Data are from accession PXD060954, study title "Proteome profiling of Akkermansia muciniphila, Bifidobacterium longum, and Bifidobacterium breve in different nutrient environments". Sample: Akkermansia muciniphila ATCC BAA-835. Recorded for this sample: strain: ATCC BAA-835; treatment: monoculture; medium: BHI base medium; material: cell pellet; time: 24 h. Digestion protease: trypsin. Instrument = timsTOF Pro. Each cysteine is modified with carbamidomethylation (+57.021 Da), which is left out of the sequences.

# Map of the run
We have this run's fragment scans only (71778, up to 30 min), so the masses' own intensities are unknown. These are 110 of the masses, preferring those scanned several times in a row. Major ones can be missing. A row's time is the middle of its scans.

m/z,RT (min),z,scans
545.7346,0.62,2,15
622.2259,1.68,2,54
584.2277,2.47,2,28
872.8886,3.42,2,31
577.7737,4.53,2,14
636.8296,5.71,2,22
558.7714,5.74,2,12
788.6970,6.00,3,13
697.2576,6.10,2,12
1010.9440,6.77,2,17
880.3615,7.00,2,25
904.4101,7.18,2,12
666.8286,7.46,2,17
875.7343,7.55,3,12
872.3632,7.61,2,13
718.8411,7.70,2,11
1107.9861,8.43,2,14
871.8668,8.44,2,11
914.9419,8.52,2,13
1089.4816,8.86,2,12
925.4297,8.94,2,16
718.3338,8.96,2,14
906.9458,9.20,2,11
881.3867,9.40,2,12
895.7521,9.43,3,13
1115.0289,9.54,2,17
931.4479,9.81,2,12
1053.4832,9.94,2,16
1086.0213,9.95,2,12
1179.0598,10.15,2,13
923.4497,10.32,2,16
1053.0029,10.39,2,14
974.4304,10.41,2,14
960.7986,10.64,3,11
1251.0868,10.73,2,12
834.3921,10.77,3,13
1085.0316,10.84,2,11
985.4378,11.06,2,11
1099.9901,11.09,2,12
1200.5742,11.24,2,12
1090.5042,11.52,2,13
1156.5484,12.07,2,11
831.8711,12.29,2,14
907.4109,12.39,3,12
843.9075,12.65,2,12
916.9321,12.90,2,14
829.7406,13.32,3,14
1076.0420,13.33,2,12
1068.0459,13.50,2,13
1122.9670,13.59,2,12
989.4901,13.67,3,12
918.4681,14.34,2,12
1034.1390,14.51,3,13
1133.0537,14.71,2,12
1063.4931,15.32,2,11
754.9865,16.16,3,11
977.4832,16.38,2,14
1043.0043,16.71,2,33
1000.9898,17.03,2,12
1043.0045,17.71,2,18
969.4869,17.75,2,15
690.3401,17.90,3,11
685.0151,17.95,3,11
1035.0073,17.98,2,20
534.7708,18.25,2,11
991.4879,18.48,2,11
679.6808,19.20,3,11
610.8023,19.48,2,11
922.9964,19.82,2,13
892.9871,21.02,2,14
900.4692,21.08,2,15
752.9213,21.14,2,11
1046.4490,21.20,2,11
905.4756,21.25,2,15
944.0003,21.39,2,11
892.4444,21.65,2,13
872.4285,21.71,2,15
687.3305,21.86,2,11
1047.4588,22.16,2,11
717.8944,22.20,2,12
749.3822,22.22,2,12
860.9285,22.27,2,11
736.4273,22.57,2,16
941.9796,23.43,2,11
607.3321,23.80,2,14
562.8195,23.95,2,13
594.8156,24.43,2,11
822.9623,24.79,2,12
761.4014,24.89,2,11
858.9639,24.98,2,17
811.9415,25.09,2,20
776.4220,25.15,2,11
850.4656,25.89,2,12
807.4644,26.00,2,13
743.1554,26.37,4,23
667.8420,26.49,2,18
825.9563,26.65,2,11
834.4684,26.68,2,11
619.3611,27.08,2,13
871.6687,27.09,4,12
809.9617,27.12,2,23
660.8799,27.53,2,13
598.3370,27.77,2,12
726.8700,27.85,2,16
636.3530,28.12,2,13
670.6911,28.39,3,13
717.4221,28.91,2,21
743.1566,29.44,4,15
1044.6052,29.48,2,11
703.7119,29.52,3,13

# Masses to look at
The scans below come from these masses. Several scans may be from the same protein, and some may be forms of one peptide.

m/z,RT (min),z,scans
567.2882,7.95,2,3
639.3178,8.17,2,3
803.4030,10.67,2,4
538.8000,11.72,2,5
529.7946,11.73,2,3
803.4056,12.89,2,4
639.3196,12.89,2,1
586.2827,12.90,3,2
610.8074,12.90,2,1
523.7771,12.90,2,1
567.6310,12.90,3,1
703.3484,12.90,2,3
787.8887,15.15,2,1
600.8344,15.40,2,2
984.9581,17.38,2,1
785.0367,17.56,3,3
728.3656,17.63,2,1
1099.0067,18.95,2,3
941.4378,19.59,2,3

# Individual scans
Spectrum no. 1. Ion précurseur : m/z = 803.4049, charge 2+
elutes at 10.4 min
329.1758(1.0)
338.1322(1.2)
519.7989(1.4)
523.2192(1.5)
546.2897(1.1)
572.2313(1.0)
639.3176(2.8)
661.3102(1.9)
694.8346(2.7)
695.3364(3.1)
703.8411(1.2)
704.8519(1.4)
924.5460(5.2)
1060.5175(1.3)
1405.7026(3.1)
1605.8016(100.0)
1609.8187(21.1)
Potential peptides:
  SIQGSSGLSKDEIER (prob. 0.90)
From: Chaperone protein DnaK (dnaK, B2UKV6)
Explained peaks: 546.29 = y4, 661.31 = y5, 639.32 = y12++, 1405.70 = y13, 329.18 = b3, 1060.52 = b11, 694.83 = y13-NH3++, 1605.80 = p, 695.34 = y13-NH3++ isotope

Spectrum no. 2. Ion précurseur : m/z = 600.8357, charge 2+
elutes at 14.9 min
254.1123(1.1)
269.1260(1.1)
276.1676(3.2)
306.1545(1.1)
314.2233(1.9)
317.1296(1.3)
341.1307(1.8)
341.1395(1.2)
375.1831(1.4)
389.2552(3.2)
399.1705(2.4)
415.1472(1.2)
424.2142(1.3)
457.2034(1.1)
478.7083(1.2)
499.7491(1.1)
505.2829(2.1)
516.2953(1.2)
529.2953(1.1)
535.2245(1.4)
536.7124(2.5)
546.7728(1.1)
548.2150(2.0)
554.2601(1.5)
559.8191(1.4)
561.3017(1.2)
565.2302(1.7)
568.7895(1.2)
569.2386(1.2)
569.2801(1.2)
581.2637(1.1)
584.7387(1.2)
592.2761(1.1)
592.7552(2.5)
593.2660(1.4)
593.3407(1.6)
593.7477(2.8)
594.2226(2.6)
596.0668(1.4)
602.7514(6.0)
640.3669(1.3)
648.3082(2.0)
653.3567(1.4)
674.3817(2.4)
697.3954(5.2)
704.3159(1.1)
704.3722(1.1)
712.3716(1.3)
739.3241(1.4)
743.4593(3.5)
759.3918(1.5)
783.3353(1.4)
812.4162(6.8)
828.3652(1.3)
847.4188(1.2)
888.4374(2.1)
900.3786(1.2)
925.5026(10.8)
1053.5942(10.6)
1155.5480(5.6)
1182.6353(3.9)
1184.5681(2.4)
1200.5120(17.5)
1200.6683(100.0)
Potential peptides:
  FKLDGISPAPR (prob. 0.99)
From: Chaperone protein DnaK (dnaK, B2UKV6)
Explained peaks: 640.37 = y6, 697.40 = y7, 812.42 = y8, 925.50 = y9, 1053.59 = y10, 276.17 = b2, 389.26 = b3, 561.30 = b5, 674.38 = b6, 1200.67 = p

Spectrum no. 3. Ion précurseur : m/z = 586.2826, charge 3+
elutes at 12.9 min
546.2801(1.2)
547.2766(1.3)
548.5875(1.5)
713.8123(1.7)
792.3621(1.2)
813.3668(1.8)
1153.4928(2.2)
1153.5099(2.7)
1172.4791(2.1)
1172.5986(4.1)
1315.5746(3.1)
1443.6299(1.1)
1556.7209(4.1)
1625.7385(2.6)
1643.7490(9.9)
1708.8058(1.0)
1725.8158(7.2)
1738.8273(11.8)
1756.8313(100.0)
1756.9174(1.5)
Potential peptides:
  ISIQGSSGLSKDEIER with a calcium ion in place of two protons (+37.947 Da) (unlocalised) (prob. 0.40)
From: Chaperone protein DnaK (dnaK, B2UKV6), if the peptide is right
Explained peaks: 546.28 = y4, 1315.57 = y12, 1443.63 = y13, 1556.72 = y14, 1643.75 = y15, 548.59 = y15+++, 1153.51 = y10-H2O, 713.81 = y13-NH3++, 1625.74 = y15-H2O, 813.37 = y15-H2O++, 1756.83 = p

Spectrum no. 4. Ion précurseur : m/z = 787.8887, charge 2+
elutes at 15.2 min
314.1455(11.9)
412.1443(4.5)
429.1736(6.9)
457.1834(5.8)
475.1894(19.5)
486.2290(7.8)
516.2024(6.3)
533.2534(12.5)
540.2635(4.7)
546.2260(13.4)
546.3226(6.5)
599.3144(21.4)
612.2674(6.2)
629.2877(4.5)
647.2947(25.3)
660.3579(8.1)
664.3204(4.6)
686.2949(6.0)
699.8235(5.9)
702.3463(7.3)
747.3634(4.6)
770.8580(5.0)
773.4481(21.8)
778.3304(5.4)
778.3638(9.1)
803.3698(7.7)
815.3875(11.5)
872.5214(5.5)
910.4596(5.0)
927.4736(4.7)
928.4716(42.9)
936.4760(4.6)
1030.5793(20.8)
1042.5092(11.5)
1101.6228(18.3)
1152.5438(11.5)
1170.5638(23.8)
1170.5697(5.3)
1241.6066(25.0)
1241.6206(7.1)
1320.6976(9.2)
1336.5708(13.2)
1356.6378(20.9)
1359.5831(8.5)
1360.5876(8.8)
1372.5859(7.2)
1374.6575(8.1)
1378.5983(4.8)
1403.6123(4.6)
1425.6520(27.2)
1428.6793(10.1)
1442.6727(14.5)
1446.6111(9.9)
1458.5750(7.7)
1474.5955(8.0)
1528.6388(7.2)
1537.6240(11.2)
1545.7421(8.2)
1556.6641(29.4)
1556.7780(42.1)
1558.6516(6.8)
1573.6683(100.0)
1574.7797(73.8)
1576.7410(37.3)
Potential peptides:
  RAEEIDTINQADSL (prob. 0.99)
From: Chaperone protein DnaK (dnaK, B2UKV6)
Explained peaks: 533.25 = y5, 647.29 = y6, 486.23 = b4, 599.31 = b5, 815.39 = b7, 928.47 = b8, 1042.51 = b9, 1170.57 = b10, 1241.61 = b11, 1356.64 = b12, 629.29 = y6-H2O, 910.46 = b8-H2O, 1425.65 = b13-H2O, 314.15 = internal NQA, 429.17 = internal NQAD

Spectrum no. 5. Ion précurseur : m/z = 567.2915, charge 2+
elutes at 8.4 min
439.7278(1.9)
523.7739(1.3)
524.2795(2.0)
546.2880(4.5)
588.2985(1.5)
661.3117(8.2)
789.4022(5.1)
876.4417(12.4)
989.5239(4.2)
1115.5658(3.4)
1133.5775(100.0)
Relative to scan 1, this peptide measures about 472.23 Da lighter. Recurring here: scan 1's y4 and y5. Shifted by that mass: that scan's b11 to 588.30 (b6 here).
Potential peptides:
  SGLSKDEIER (prob. 0.99)
From: Chaperone protein DnaK (dnaK, B2UKV6)
Explained peaks: 546.29 = y4, 661.31 = y5, 789.40 = y6, 876.44 = y7, 989.52 = y8, 523.77 = y9++, 588.30 = b6, 1133.58 = p

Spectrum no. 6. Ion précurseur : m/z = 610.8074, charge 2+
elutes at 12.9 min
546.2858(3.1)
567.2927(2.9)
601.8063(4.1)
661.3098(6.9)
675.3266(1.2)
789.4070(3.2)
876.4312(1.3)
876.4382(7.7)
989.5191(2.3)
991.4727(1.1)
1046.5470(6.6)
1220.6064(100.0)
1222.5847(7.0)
Compared with scan 5, this peptide measures about 87.03 Da heavier. The peaks in common include that scan's y4, y5, y6, y7 and y8. Shifted by that mass, divided by the ion's charge: that scan's b6 to 675.33 (b7 here), y9++ to 567.29 (y10++ here).
Potential peptides:
  SSGLSKDEIER (prob. 0.99)
From: Chaperone protein DnaK (dnaK, B2UKV6)
Explained peaks: 546.29 = y4, 661.31 = y5, 789.41 = y6, 876.44 = y7, 989.52 = y8, 1046.55 = y9, 567.29 = y10++, 675.33 = b7, 601.81 = p-H2O++, 1220.61 = p

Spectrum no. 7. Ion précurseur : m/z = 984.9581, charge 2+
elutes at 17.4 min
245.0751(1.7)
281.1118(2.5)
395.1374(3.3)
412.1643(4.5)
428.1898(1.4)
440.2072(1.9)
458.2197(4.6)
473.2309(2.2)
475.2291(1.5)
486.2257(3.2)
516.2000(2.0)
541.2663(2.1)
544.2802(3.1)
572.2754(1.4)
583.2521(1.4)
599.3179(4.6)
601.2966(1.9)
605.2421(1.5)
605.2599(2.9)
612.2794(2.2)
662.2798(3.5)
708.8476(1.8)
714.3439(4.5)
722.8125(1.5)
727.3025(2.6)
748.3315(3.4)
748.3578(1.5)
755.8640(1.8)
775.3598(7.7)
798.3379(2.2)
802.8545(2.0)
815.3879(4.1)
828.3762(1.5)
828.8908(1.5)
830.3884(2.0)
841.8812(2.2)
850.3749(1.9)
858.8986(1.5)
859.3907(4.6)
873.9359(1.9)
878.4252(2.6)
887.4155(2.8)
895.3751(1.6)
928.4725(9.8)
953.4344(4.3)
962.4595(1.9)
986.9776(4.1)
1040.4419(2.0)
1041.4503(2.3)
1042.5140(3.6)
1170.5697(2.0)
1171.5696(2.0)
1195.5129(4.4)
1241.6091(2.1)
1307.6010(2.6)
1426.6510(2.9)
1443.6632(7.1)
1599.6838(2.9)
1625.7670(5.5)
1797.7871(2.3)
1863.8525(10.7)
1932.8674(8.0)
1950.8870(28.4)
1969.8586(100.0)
Relative to scan 4, this peptide measures about 394.14 Da heavier. The peaks in common include that scan's b4, b5, b7, b8, b9, b10 and b11. Moved by the same mass: that scan's y6 to 1041.45 (y9 here).
Potential peptides:
  RAEEIDTINQADSLCFS (prob. 0.90)
From: Chaperone protein DnaK (dnaK, B2UKV6)
Explained peaks: 1041.45 = y9, 486.23 = b4, 599.32 = b5, 714.34 = b6, 815.39 = b7, 928.47 = b8, 1042.51 = b9, 1170.57 = b10, 1241.61 = b11, 1443.66 = b13, 858.90 = b15++, 1863.85 = b16, 395.14 = y3-H2O, 1426.65 = b13-NH3, 850.37 = b15-NH3++, 1171.57 = b10 isotope

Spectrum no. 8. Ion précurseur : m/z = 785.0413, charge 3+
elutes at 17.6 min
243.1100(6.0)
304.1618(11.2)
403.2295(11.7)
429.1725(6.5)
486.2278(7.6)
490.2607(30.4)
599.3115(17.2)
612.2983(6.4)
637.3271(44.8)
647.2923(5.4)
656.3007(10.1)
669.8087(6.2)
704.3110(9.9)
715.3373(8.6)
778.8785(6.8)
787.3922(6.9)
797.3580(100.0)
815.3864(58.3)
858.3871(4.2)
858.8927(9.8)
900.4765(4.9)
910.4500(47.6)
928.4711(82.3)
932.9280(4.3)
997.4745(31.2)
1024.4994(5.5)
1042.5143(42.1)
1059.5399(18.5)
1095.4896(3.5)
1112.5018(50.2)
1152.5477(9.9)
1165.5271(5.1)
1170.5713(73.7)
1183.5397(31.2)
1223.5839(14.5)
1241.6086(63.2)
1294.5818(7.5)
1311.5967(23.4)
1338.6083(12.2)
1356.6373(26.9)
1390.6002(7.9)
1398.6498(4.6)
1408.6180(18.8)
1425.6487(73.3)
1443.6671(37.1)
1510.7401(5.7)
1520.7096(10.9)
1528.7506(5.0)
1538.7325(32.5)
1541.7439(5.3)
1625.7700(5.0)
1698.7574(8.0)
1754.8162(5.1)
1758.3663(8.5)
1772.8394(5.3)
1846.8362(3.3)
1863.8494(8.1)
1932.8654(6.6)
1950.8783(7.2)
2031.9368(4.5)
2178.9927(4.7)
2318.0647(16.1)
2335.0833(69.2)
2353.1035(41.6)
Relative to scan 7, this peptide measures about 384.20 Da heavier. Recurring here: that scan's b7, b8, b9, b10, b11, b13, b15++ and b16. Moved by the same mass: that scan's y9 to 1425.65 (y12 here).
Potential peptides:
  RAEEIDTINQADSLCFSVER (prob. 0.99)
From: Chaperone protein DnaK (dnaK, B2UKV6)
Explained peaks: 304.16 = y2, 403.23 = y3, 490.26 = y4, 637.33 = y5, 797.36 = y6, 910.45 = y7, 997.47 = y8, 1112.50 = y9, 1183.54 = y10, 1311.60 = y11, 656.30 = y11++, 1425.65 = y12, 1538.73 = y13, 486.23 = b4, 599.31 = b5, 815.39 = b7, 928.47 = b8, 1042.51 = b9, 1170.57 = b10, 1241.61 = b11, 1356.64 = b12, 1443.67 = b13, 778.88 = b14++, 858.89 = b15++, 1863.85 = b16, 1950.88 = b17, 2178.99 = b19, 1165.53 = y10-H2O, 647.29 = y11-H2O++, 1408.62 = y12-NH3, 704.31 = y12-H2O++, 1520.71 = y13-H2O, 1024.50 = b9-H2O, 612.30 = b11-H2O++, 1698.76 = b15-H2O, 1846.84 = b16-NH3, 1932.87 = b17-H2O, 2031.94 = b18-H2O, 787.39 = a7, 900.48 = a8, 2353.10 = p, 243.11 = internal NQ, 429.17 = internal NQAD

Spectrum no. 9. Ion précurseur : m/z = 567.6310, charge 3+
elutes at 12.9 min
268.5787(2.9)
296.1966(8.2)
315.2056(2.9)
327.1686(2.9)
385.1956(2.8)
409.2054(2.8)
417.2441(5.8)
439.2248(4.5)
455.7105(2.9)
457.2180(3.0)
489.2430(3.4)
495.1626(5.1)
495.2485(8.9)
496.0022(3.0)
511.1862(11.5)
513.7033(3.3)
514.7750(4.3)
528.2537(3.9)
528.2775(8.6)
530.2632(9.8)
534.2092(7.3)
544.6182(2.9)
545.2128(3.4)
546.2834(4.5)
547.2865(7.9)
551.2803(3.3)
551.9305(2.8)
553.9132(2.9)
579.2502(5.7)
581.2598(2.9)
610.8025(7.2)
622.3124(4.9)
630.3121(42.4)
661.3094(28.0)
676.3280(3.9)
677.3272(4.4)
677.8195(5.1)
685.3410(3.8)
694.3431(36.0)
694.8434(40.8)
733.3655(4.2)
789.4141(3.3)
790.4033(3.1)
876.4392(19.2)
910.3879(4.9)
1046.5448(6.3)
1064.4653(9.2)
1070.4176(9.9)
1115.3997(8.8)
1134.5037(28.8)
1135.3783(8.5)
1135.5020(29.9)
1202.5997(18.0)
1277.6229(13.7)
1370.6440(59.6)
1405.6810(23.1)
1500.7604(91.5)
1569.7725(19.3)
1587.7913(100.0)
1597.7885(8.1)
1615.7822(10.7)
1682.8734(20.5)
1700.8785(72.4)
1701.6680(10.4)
Potential peptides: none found

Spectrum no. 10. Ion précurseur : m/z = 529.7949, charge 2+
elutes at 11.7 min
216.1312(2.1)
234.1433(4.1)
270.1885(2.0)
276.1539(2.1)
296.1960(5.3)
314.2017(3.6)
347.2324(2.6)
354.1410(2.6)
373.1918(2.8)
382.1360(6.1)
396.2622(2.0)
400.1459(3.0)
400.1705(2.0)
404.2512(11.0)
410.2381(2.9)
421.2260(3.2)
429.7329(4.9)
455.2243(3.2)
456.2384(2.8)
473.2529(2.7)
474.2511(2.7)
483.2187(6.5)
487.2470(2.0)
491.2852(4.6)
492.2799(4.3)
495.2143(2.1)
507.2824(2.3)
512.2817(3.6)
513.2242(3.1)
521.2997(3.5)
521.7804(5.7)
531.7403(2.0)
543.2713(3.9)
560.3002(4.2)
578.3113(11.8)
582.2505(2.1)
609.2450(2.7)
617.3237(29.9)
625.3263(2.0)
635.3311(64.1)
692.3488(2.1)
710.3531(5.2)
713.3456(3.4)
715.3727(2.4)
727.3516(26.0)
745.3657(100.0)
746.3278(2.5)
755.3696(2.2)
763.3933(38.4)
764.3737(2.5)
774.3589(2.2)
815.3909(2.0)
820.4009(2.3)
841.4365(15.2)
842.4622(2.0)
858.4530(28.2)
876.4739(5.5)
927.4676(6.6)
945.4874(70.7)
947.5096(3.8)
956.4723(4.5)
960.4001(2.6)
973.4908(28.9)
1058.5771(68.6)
Potential peptides:
  IS[Dehydrated]IQGSSGLSK (prob. 0.80)
From: Chaperone protein DnaK (dnaK, B2UKV6), if the peptide is right
Explained peaks: 234.14 = y2, 347.23 = y3, 404.25 = y4, 491.29 = y5, 578.31 = y6, 635.33 = y7, 763.39 = y8, 876.47 = y9, 945.49 = y10, 473.25 = y10++, 296.20 = b3, 216.13 = y2-H2O, 474.25 = y5-NH3, 560.30 = y6-H2O, 617.32 = y7-H2O, 373.19 = y8-H2O++, 858.45 = y9-H2O, 429.73 = y9-H2O++, 1058.58 = p

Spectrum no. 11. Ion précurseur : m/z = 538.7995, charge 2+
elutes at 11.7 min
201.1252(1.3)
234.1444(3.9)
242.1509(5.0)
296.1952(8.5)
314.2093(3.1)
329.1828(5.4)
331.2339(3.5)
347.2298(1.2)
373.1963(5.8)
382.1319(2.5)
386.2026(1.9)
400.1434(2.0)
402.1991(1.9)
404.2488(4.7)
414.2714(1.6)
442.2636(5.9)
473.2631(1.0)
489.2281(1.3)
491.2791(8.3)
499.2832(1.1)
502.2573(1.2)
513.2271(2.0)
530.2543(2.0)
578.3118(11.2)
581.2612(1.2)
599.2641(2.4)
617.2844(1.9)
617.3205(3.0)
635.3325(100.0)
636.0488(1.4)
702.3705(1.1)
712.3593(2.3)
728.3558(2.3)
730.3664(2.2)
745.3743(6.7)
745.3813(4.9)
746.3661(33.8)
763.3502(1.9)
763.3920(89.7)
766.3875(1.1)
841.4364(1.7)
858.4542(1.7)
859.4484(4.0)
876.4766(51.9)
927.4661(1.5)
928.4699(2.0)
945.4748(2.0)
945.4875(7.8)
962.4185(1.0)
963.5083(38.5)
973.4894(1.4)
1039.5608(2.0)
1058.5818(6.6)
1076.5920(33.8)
Potential peptides:
  ISIQGSSGLSK (prob. 0.99)
From: Chaperone protein DnaK (dnaK, B2UKV6)
Explained peaks: 234.14 = y2, 347.23 = y3, 404.25 = y4, 491.28 = y5, 578.31 = y6, 635.33 = y7, 763.39 = y8, 876.48 = y9, 963.51 = y10, 201.13 = b2, 314.21 = b3, 442.26 = b4, 499.28 = b5, 730.37 = b8, 617.32 = y7-H2O, 745.38 = y8-H2O, 746.37 = y8-NH3, 373.20 = y8-H2O++, 858.45 = y9-H2O, 859.45 = y9-NH3, 945.49 = y10-H2O, 296.20 = b3-H2O, 712.36 = b8-H2O, 414.27 = a4, 702.37 = a8, 1076.59 = p, 242.15 = internal IQ, 329.18 = internal SIQ, 386.20 = internal SIQG

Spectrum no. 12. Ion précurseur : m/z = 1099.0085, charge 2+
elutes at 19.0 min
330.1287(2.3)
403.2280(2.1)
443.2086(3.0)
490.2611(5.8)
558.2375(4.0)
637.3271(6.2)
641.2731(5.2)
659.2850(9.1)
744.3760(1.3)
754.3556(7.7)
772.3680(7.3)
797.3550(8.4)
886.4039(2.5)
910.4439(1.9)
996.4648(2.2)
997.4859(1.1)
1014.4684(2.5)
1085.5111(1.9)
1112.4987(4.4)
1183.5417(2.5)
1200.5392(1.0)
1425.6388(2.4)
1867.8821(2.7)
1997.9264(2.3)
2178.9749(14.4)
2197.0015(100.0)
Relative to scan 8, the neutral mass is about 156.10 Da lighter. Recurring here: scan 8's y4, y5, y6, y7, y8, y9, y10 and y12. Shifted by that mass: that scan's b4 to 330.13 (b3 here), b5 to 443.21 (b4 here), b7 to 659.29 (b6 here), b8 to 772.37 (b7 here), b9 to 886.40 (b8 here).
Potential peptides:
  AEEIDTINQADSLCFSVER (prob. 0.99)
From: Chaperone protein DnaK (dnaK, B2UKV6)
Explained peaks: 403.23 = y3, 490.26 = y4, 637.33 = y5, 797.36 = y6, 910.44 = y7, 997.49 = y8, 1112.50 = y9, 1183.54 = y10, 1425.64 = y12, 1867.88 = y16, 330.13 = b3, 443.21 = b4, 558.24 = b5, 659.29 = b6, 772.37 = b7, 886.40 = b8, 1014.47 = b9, 1085.51 = b10, 1200.54 = b11, 641.27 = b6-H2O, 754.36 = b7-H2O, 996.46 = b9-H2O, 744.38 = a7, 2197.00 = p

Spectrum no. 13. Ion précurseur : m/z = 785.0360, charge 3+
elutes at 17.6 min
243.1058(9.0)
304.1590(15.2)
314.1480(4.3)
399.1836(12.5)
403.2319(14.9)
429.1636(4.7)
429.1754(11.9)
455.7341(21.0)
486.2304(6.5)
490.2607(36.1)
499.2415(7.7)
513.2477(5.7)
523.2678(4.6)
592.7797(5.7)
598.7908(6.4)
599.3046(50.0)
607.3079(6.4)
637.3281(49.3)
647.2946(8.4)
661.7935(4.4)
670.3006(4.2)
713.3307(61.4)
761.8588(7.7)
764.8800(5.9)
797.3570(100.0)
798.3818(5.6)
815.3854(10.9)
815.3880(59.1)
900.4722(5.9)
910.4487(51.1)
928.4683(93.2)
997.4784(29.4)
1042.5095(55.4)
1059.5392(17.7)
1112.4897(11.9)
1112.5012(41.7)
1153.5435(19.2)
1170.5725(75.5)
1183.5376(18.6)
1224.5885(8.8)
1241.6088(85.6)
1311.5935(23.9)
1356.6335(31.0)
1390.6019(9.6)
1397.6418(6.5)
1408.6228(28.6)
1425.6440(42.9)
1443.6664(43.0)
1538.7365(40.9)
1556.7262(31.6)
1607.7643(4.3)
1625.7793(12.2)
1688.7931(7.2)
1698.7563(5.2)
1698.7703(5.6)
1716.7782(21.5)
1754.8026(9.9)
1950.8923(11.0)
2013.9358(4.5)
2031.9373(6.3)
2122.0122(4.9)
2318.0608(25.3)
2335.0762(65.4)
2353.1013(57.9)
Same precursor as scan 8 and at about the same time. Recurring here: that scan's y6, y7, y8, y9, y10, y11, y12 and y13.
Potential peptides:
  RAEEIDTINQADSLCFSVER (prob. 0.99)
From: Chaperone protein DnaK (dnaK, B2UKV6)
Explained peaks: 304.16 = y2, 403.23 = y3, 490.26 = y4, 637.33 = y5, 797.36 = y6, 399.18 = y6++, 910.45 = y7, 997.48 = y8, 499.24 = y8++, 1112.50 = y9, 1183.54 = y10, 1311.59 = y11, 1425.64 = y12, 713.33 = y12++, 1538.74 = y13, 1754.80 = y15, 486.23 = b4, 599.30 = b5, 815.39 = b7, 928.47 = b8, 1042.51 = b9, 1170.57 = b10, 1241.61 = b11, 1356.63 = b12, 1443.67 = b13, 1556.73 = b14, 1716.78 = b15, 1950.89 = b17, 647.29 = y11-H2O++, 1408.62 = y12-NH3, 513.25 = b9-NH3++, 1153.54 = b10-NH3, 1224.59 = b11-NH3, 670.30 = b12-NH3++, 1698.77 = b15-H2O, 2031.94 = b18-H2O, 900.47 = a8, 1688.79 = a15, 2353.10 = p, 243.11 = internal NQ

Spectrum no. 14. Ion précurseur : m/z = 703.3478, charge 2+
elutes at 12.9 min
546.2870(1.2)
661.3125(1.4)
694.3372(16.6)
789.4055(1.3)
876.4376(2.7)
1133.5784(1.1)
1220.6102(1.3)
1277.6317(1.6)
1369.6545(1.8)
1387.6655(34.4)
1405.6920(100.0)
Relative to scan 6, the neutral mass is about 185.08 Da heavier. The peaks in common include scan 6's y4, y5, y6 and y7.
Potential peptides:
  QGSSGLSKDEIER (prob. 0.99)
From: Chaperone protein DnaK (dnaK, B2UKV6)
Explained peaks: 546.29 = y4, 661.31 = y5, 789.41 = y6, 876.44 = y7, 1133.58 = y10, 1220.61 = y11, 1277.63 = y12, 694.34 = p-H2O++, 1405.69 = p

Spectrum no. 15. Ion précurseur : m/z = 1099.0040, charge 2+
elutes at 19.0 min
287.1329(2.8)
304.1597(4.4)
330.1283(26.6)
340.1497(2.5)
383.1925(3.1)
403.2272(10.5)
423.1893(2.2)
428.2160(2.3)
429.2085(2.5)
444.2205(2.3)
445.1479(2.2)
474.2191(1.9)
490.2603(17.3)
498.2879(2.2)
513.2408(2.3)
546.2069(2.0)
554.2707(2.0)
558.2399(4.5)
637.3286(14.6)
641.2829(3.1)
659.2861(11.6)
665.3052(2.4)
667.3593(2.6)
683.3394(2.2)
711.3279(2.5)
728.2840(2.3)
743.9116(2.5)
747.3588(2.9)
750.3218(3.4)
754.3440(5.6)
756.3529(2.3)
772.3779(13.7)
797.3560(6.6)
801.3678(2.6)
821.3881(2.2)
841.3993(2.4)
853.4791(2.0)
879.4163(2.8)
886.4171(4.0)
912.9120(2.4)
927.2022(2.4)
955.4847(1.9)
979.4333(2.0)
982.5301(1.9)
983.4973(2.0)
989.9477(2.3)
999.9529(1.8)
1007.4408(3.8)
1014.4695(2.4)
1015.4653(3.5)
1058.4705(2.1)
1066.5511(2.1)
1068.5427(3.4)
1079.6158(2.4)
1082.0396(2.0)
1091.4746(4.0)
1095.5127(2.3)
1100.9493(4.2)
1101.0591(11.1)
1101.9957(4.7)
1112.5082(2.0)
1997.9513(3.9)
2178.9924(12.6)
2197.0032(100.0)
The same precursor as scan 12 and at about the same time. Recurring here: scan 12's b7, b8, b9, y3, y4, y5, y6 and y9.
Potential peptides:
  AEEIDTINQADSLCFSVER (prob. 0.99)
From: Chaperone protein DnaK (dnaK, B2UKV6)
Explained peaks: 304.16 = y2, 403.23 = y3, 490.26 = y4, 637.33 = y5, 797.36 = y6, 1112.51 = y9, 330.13 = b3, 558.24 = b5, 659.29 = b6, 772.38 = b7, 886.42 = b8, 1014.47 = b9, 287.13 = y2-NH3, 989.95 = y17-H2O++, 641.28 = b6-H2O, 2197.00 = p

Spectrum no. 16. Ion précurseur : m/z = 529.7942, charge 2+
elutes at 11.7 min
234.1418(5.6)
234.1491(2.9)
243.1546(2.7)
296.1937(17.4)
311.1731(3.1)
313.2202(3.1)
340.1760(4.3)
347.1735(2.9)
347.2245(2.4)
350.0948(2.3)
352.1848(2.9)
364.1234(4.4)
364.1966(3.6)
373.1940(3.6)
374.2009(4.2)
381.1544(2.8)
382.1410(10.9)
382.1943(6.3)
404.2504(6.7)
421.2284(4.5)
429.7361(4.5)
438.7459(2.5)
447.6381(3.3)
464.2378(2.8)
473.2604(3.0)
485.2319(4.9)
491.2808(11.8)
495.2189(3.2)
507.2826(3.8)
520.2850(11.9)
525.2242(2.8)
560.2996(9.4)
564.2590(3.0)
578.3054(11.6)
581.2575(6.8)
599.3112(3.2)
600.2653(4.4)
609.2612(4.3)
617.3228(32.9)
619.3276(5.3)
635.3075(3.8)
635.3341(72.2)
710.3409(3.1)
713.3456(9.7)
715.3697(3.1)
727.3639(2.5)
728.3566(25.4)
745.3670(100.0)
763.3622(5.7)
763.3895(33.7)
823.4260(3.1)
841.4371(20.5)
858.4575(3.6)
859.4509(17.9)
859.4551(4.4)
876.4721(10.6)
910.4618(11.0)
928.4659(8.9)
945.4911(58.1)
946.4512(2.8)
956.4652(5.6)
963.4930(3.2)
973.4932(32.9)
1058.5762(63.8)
Compared with scan 11, the neutral mass is about 18.01 Da lighter. Recurring here: scan 11's y2, y3, y4 and y5. Moved by the same mass: that scan's y6 to 560.30, y7 to 617.32, y9 to 858.46, y10 to 945.49.
Potential peptides:
  ISIQGS[Dehydrated]SGLSK (prob. 0.70)
  ISIQGSS[Dehydrated]GLSK (prob. 0.05)
From: Chaperone protein DnaK (dnaK, B2UKV6), if the peptide is right
Explained peaks for the leading candidate: 234.14 = y2, 347.22 = y3, 404.25 = y4, 491.28 = y5, 560.30 = y6, 617.32 = y7, 373.19 = y8++, 858.46 = y9, 429.74 = y9++, 945.49 = y10, 473.26 = y10++, 599.31 = y7-H2O, 727.36 = y8-H2O, 728.36 = y8-NH3, 364.20 = y8-H2O++, 841.44 = y9-NH3, 421.23 = y9-NH3++, 928.47 = y10-NH3, 296.19 = b3-H2O, 1058.58 = p

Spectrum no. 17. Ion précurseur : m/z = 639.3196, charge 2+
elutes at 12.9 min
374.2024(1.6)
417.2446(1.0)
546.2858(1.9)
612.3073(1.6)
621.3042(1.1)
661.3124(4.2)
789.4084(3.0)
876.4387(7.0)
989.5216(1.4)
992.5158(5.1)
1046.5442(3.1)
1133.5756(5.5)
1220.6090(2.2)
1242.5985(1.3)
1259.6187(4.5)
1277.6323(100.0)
Compared with scan 6, this peptide measures about 57.02 Da heavier. The peaks in common include scan 6's y4, y5, y6, y7, y8 and y9.
Potential peptides:
  GSSGLSKDEIER (prob. 0.99)
From: Chaperone protein DnaK (dnaK, B2UKV6)
Explained peaks: 417.24 = y3, 546.29 = y4, 661.31 = y5, 789.41 = y6, 876.44 = y7, 989.52 = y8, 1046.54 = y9, 1133.58 = y10, 1220.61 = y11, 1277.63 = p

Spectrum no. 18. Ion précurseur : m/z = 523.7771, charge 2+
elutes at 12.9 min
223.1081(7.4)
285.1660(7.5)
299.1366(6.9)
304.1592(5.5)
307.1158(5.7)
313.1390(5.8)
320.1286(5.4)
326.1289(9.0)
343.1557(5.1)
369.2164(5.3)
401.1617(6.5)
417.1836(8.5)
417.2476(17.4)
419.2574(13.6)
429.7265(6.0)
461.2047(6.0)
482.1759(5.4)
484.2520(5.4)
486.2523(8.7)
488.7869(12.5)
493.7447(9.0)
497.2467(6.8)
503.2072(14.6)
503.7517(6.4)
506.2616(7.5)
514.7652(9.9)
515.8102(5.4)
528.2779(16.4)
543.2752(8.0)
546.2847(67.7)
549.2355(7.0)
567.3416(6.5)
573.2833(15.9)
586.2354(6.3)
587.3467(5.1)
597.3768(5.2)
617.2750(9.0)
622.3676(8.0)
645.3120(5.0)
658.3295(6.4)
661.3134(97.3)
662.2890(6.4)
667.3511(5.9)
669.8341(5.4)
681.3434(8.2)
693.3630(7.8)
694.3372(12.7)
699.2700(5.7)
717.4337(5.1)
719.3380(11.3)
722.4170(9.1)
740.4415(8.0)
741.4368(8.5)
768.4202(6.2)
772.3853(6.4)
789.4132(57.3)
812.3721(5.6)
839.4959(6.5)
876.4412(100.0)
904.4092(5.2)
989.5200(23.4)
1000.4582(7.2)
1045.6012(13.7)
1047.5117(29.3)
Relative to scan 5, the neutral mass is about 87.03 Da lighter. Recurring here: scan 5's y4, y5, y6, y7 and y8.
Potential peptides:
  GLSKDEIER (prob. 0.99)
From: Chaperone protein DnaK (dnaK, B2UKV6)
Explained peaks: 304.16 = y2, 417.25 = y3, 546.28 = y4, 661.31 = y5, 789.41 = y6, 876.44 = y7, 989.52 = y8, 528.28 = y4-H2O, 772.39 = y6-NH3, 429.73 = y7-H2O++, 486.25 = y8-H2O++, 369.22 = b4-NH3, 514.77 = p-H2O++

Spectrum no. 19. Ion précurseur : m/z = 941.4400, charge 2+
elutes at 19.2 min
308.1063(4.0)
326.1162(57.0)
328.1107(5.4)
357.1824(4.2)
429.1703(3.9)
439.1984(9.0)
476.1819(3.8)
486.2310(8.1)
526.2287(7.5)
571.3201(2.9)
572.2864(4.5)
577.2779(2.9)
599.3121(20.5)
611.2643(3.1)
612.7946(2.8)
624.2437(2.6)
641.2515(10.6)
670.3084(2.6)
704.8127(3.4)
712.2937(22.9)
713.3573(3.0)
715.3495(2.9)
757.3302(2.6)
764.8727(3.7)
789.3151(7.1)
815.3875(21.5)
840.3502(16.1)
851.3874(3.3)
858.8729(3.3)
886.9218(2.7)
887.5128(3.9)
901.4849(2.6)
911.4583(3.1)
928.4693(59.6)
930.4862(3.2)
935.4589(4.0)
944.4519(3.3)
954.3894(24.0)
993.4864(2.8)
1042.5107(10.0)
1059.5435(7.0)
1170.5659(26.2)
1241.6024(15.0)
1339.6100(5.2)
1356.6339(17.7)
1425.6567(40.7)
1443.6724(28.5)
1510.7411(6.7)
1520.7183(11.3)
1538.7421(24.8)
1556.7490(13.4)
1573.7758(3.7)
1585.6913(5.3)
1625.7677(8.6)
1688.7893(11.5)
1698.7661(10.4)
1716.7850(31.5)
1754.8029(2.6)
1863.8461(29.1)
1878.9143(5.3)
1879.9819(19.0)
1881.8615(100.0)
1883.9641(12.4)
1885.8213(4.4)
Against scan 7, this peptide measures about 87.04 Da lighter. Recurring here: scan 7's b4, b5, b7, b8, b9, b10, b11 and b13.
Potential peptides:
  RAEEIDTINQADSLCF (prob. 0.90)
From: Chaperone protein DnaK (dnaK, B2UKV6)
Explained peaks: 326.12 = y2, 439.20 = y3, 526.23 = y4, 641.25 = y5, 712.29 = y6, 840.35 = y7, 954.39 = y8, 357.18 = b3, 486.23 = b4, 599.31 = b5, 815.39 = b7, 928.47 = b8, 1042.51 = b9, 1170.57 = b10, 1241.60 = b11, 1356.63 = b12, 1443.67 = b13, 1556.75 = b14, 1716.79 = b15, 308.11 = y2-H2O, 577.28 = b10-NH3++, 612.79 = b11-NH3++, 1339.61 = b12-NH3, 670.31 = b12-NH3++, 1425.66 = b13-H2O, 1538.74 = b14-H2O, 1698.77 = b15-H2O, 571.32 = a5, 1688.79 = a15, 1881.86 = p, 429.17 = internal NQAD, 476.18 = internal DSLC

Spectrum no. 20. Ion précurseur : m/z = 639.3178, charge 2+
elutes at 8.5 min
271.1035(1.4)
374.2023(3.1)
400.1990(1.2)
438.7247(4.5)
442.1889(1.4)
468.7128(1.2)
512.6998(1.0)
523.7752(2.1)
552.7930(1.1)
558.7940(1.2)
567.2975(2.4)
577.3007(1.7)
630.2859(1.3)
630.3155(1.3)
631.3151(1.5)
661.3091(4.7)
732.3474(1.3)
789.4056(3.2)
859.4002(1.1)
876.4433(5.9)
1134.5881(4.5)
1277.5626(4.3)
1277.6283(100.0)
Same precursor as scan 17, but 4 min earlier. The peaks in common include that scan's y5, y6 and y7.
Potential peptides:
  GSSGLSKDEIER (prob. 0.99)
From: Chaperone protein DnaK (dnaK, B2UKV6)
Explained peaks: 661.31 = y5, 789.41 = y6, 876.44 = y7, 438.72 = y7++, 523.78 = y9++, 567.30 = y10++, 732.35 = b8, 859.40 = y7-NH3, 271.10 = b4-H2O, 630.32 = p-H2O++, 1277.63 = p

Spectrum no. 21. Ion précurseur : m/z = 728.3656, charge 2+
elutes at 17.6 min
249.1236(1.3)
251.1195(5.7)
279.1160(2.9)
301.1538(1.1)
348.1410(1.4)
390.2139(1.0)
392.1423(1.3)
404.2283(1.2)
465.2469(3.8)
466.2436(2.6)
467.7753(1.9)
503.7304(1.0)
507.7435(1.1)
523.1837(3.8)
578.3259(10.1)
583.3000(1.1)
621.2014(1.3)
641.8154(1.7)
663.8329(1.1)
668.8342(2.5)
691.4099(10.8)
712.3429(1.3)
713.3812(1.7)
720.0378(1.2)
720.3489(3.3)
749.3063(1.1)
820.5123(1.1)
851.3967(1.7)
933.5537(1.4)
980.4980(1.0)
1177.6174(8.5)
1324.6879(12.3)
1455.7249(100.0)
Potential peptides:
  MFEDNKLLGNFK (prob. 0.99)
From: Chaperone protein DnaK (dnaK, B2UKV6)
Explained peaks: 465.25 = y4, 578.33 = y5, 691.41 = y6, 933.55 = y8, 1177.62 = y10, 1324.69 = y11, 279.12 = b2, 523.18 = b4, 390.21 = y3-H2O, 251.12 = a2, 1455.72 = p, 392.14 = internal FED

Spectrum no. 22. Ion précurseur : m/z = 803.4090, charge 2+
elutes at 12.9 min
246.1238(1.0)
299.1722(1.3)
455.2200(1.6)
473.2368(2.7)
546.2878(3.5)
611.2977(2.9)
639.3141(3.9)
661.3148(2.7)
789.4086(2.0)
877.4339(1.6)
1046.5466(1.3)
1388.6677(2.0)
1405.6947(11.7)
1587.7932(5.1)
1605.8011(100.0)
Same precursor as scan 1, but 3 min later. Recurring here: scan 1's y4, y5, y12++ and y13.
Potential peptides:
  SIQGSSGLSKDEIER (prob. 0.99)
From: Chaperone protein DnaK (dnaK, B2UKV6)
Explained peaks: 546.29 = y4, 661.31 = y5, 789.41 = y6, 1046.55 = y9, 639.31 = y12++, 1405.69 = y13, 473.24 = b5, 1388.67 = y13-NH3, 455.22 = b5-H2O, 1605.80 = p, 299.17 = internal IQG

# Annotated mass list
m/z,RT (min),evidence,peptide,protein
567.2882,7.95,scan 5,SGLSKDEIER,dnaK
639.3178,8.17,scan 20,GSSGLSKDEIER,dnaK
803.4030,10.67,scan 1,SIQGSSGLSKDEIER,dnaK
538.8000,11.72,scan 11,ISIQGSSGLSK,dnaK
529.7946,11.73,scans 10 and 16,IS[Dehydrated]IQGSSGLSK (uncertain),"dnaK, if the peptide is right"
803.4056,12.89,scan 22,SIQGSSGLSKDEIER,dnaK
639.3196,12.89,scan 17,GSSGLSKDEIER,dnaK
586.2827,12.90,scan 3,"ISIQGSSGLSKDEIER and a calcium ion in place of two protons (+37.947 Da), position not fixed by the fragments (only a guess)","dnaK, if the peptide is right"
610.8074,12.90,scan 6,SSGLSKDEIER,dnaK
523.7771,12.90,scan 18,GLSKDEIER,dnaK
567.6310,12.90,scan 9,unknown,-
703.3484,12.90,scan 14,QGSSGLSKDEIER,dnaK
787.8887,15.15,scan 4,RAEEIDTINQADSL,dnaK
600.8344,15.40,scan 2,FKLDGISPAPR,dnaK
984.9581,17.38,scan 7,RAEEIDTINQADSLCFS,dnaK
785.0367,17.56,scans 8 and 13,RAEEIDTINQADSLCFSVER,dnaK
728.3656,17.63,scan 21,MFEDNKLLGNFK,dnaK
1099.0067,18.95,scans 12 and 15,AEEIDTINQADSLCFSVER,dnaK
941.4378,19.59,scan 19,RAEEIDTINQADSLCF,dnaK

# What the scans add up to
- Scans 1, 2, 4, 5, 6, 7, 8, 11, 12, 13, 14, 15, 17, 18, 19, 20, 21 and 22: 14 peptides of Chaperone protein DnaK (dnaK, B2UKV6). These scans cover residues 444-464, 496-511 and 526-545 of its 642 residues. Scans 3, 10 and 16 may belong here too.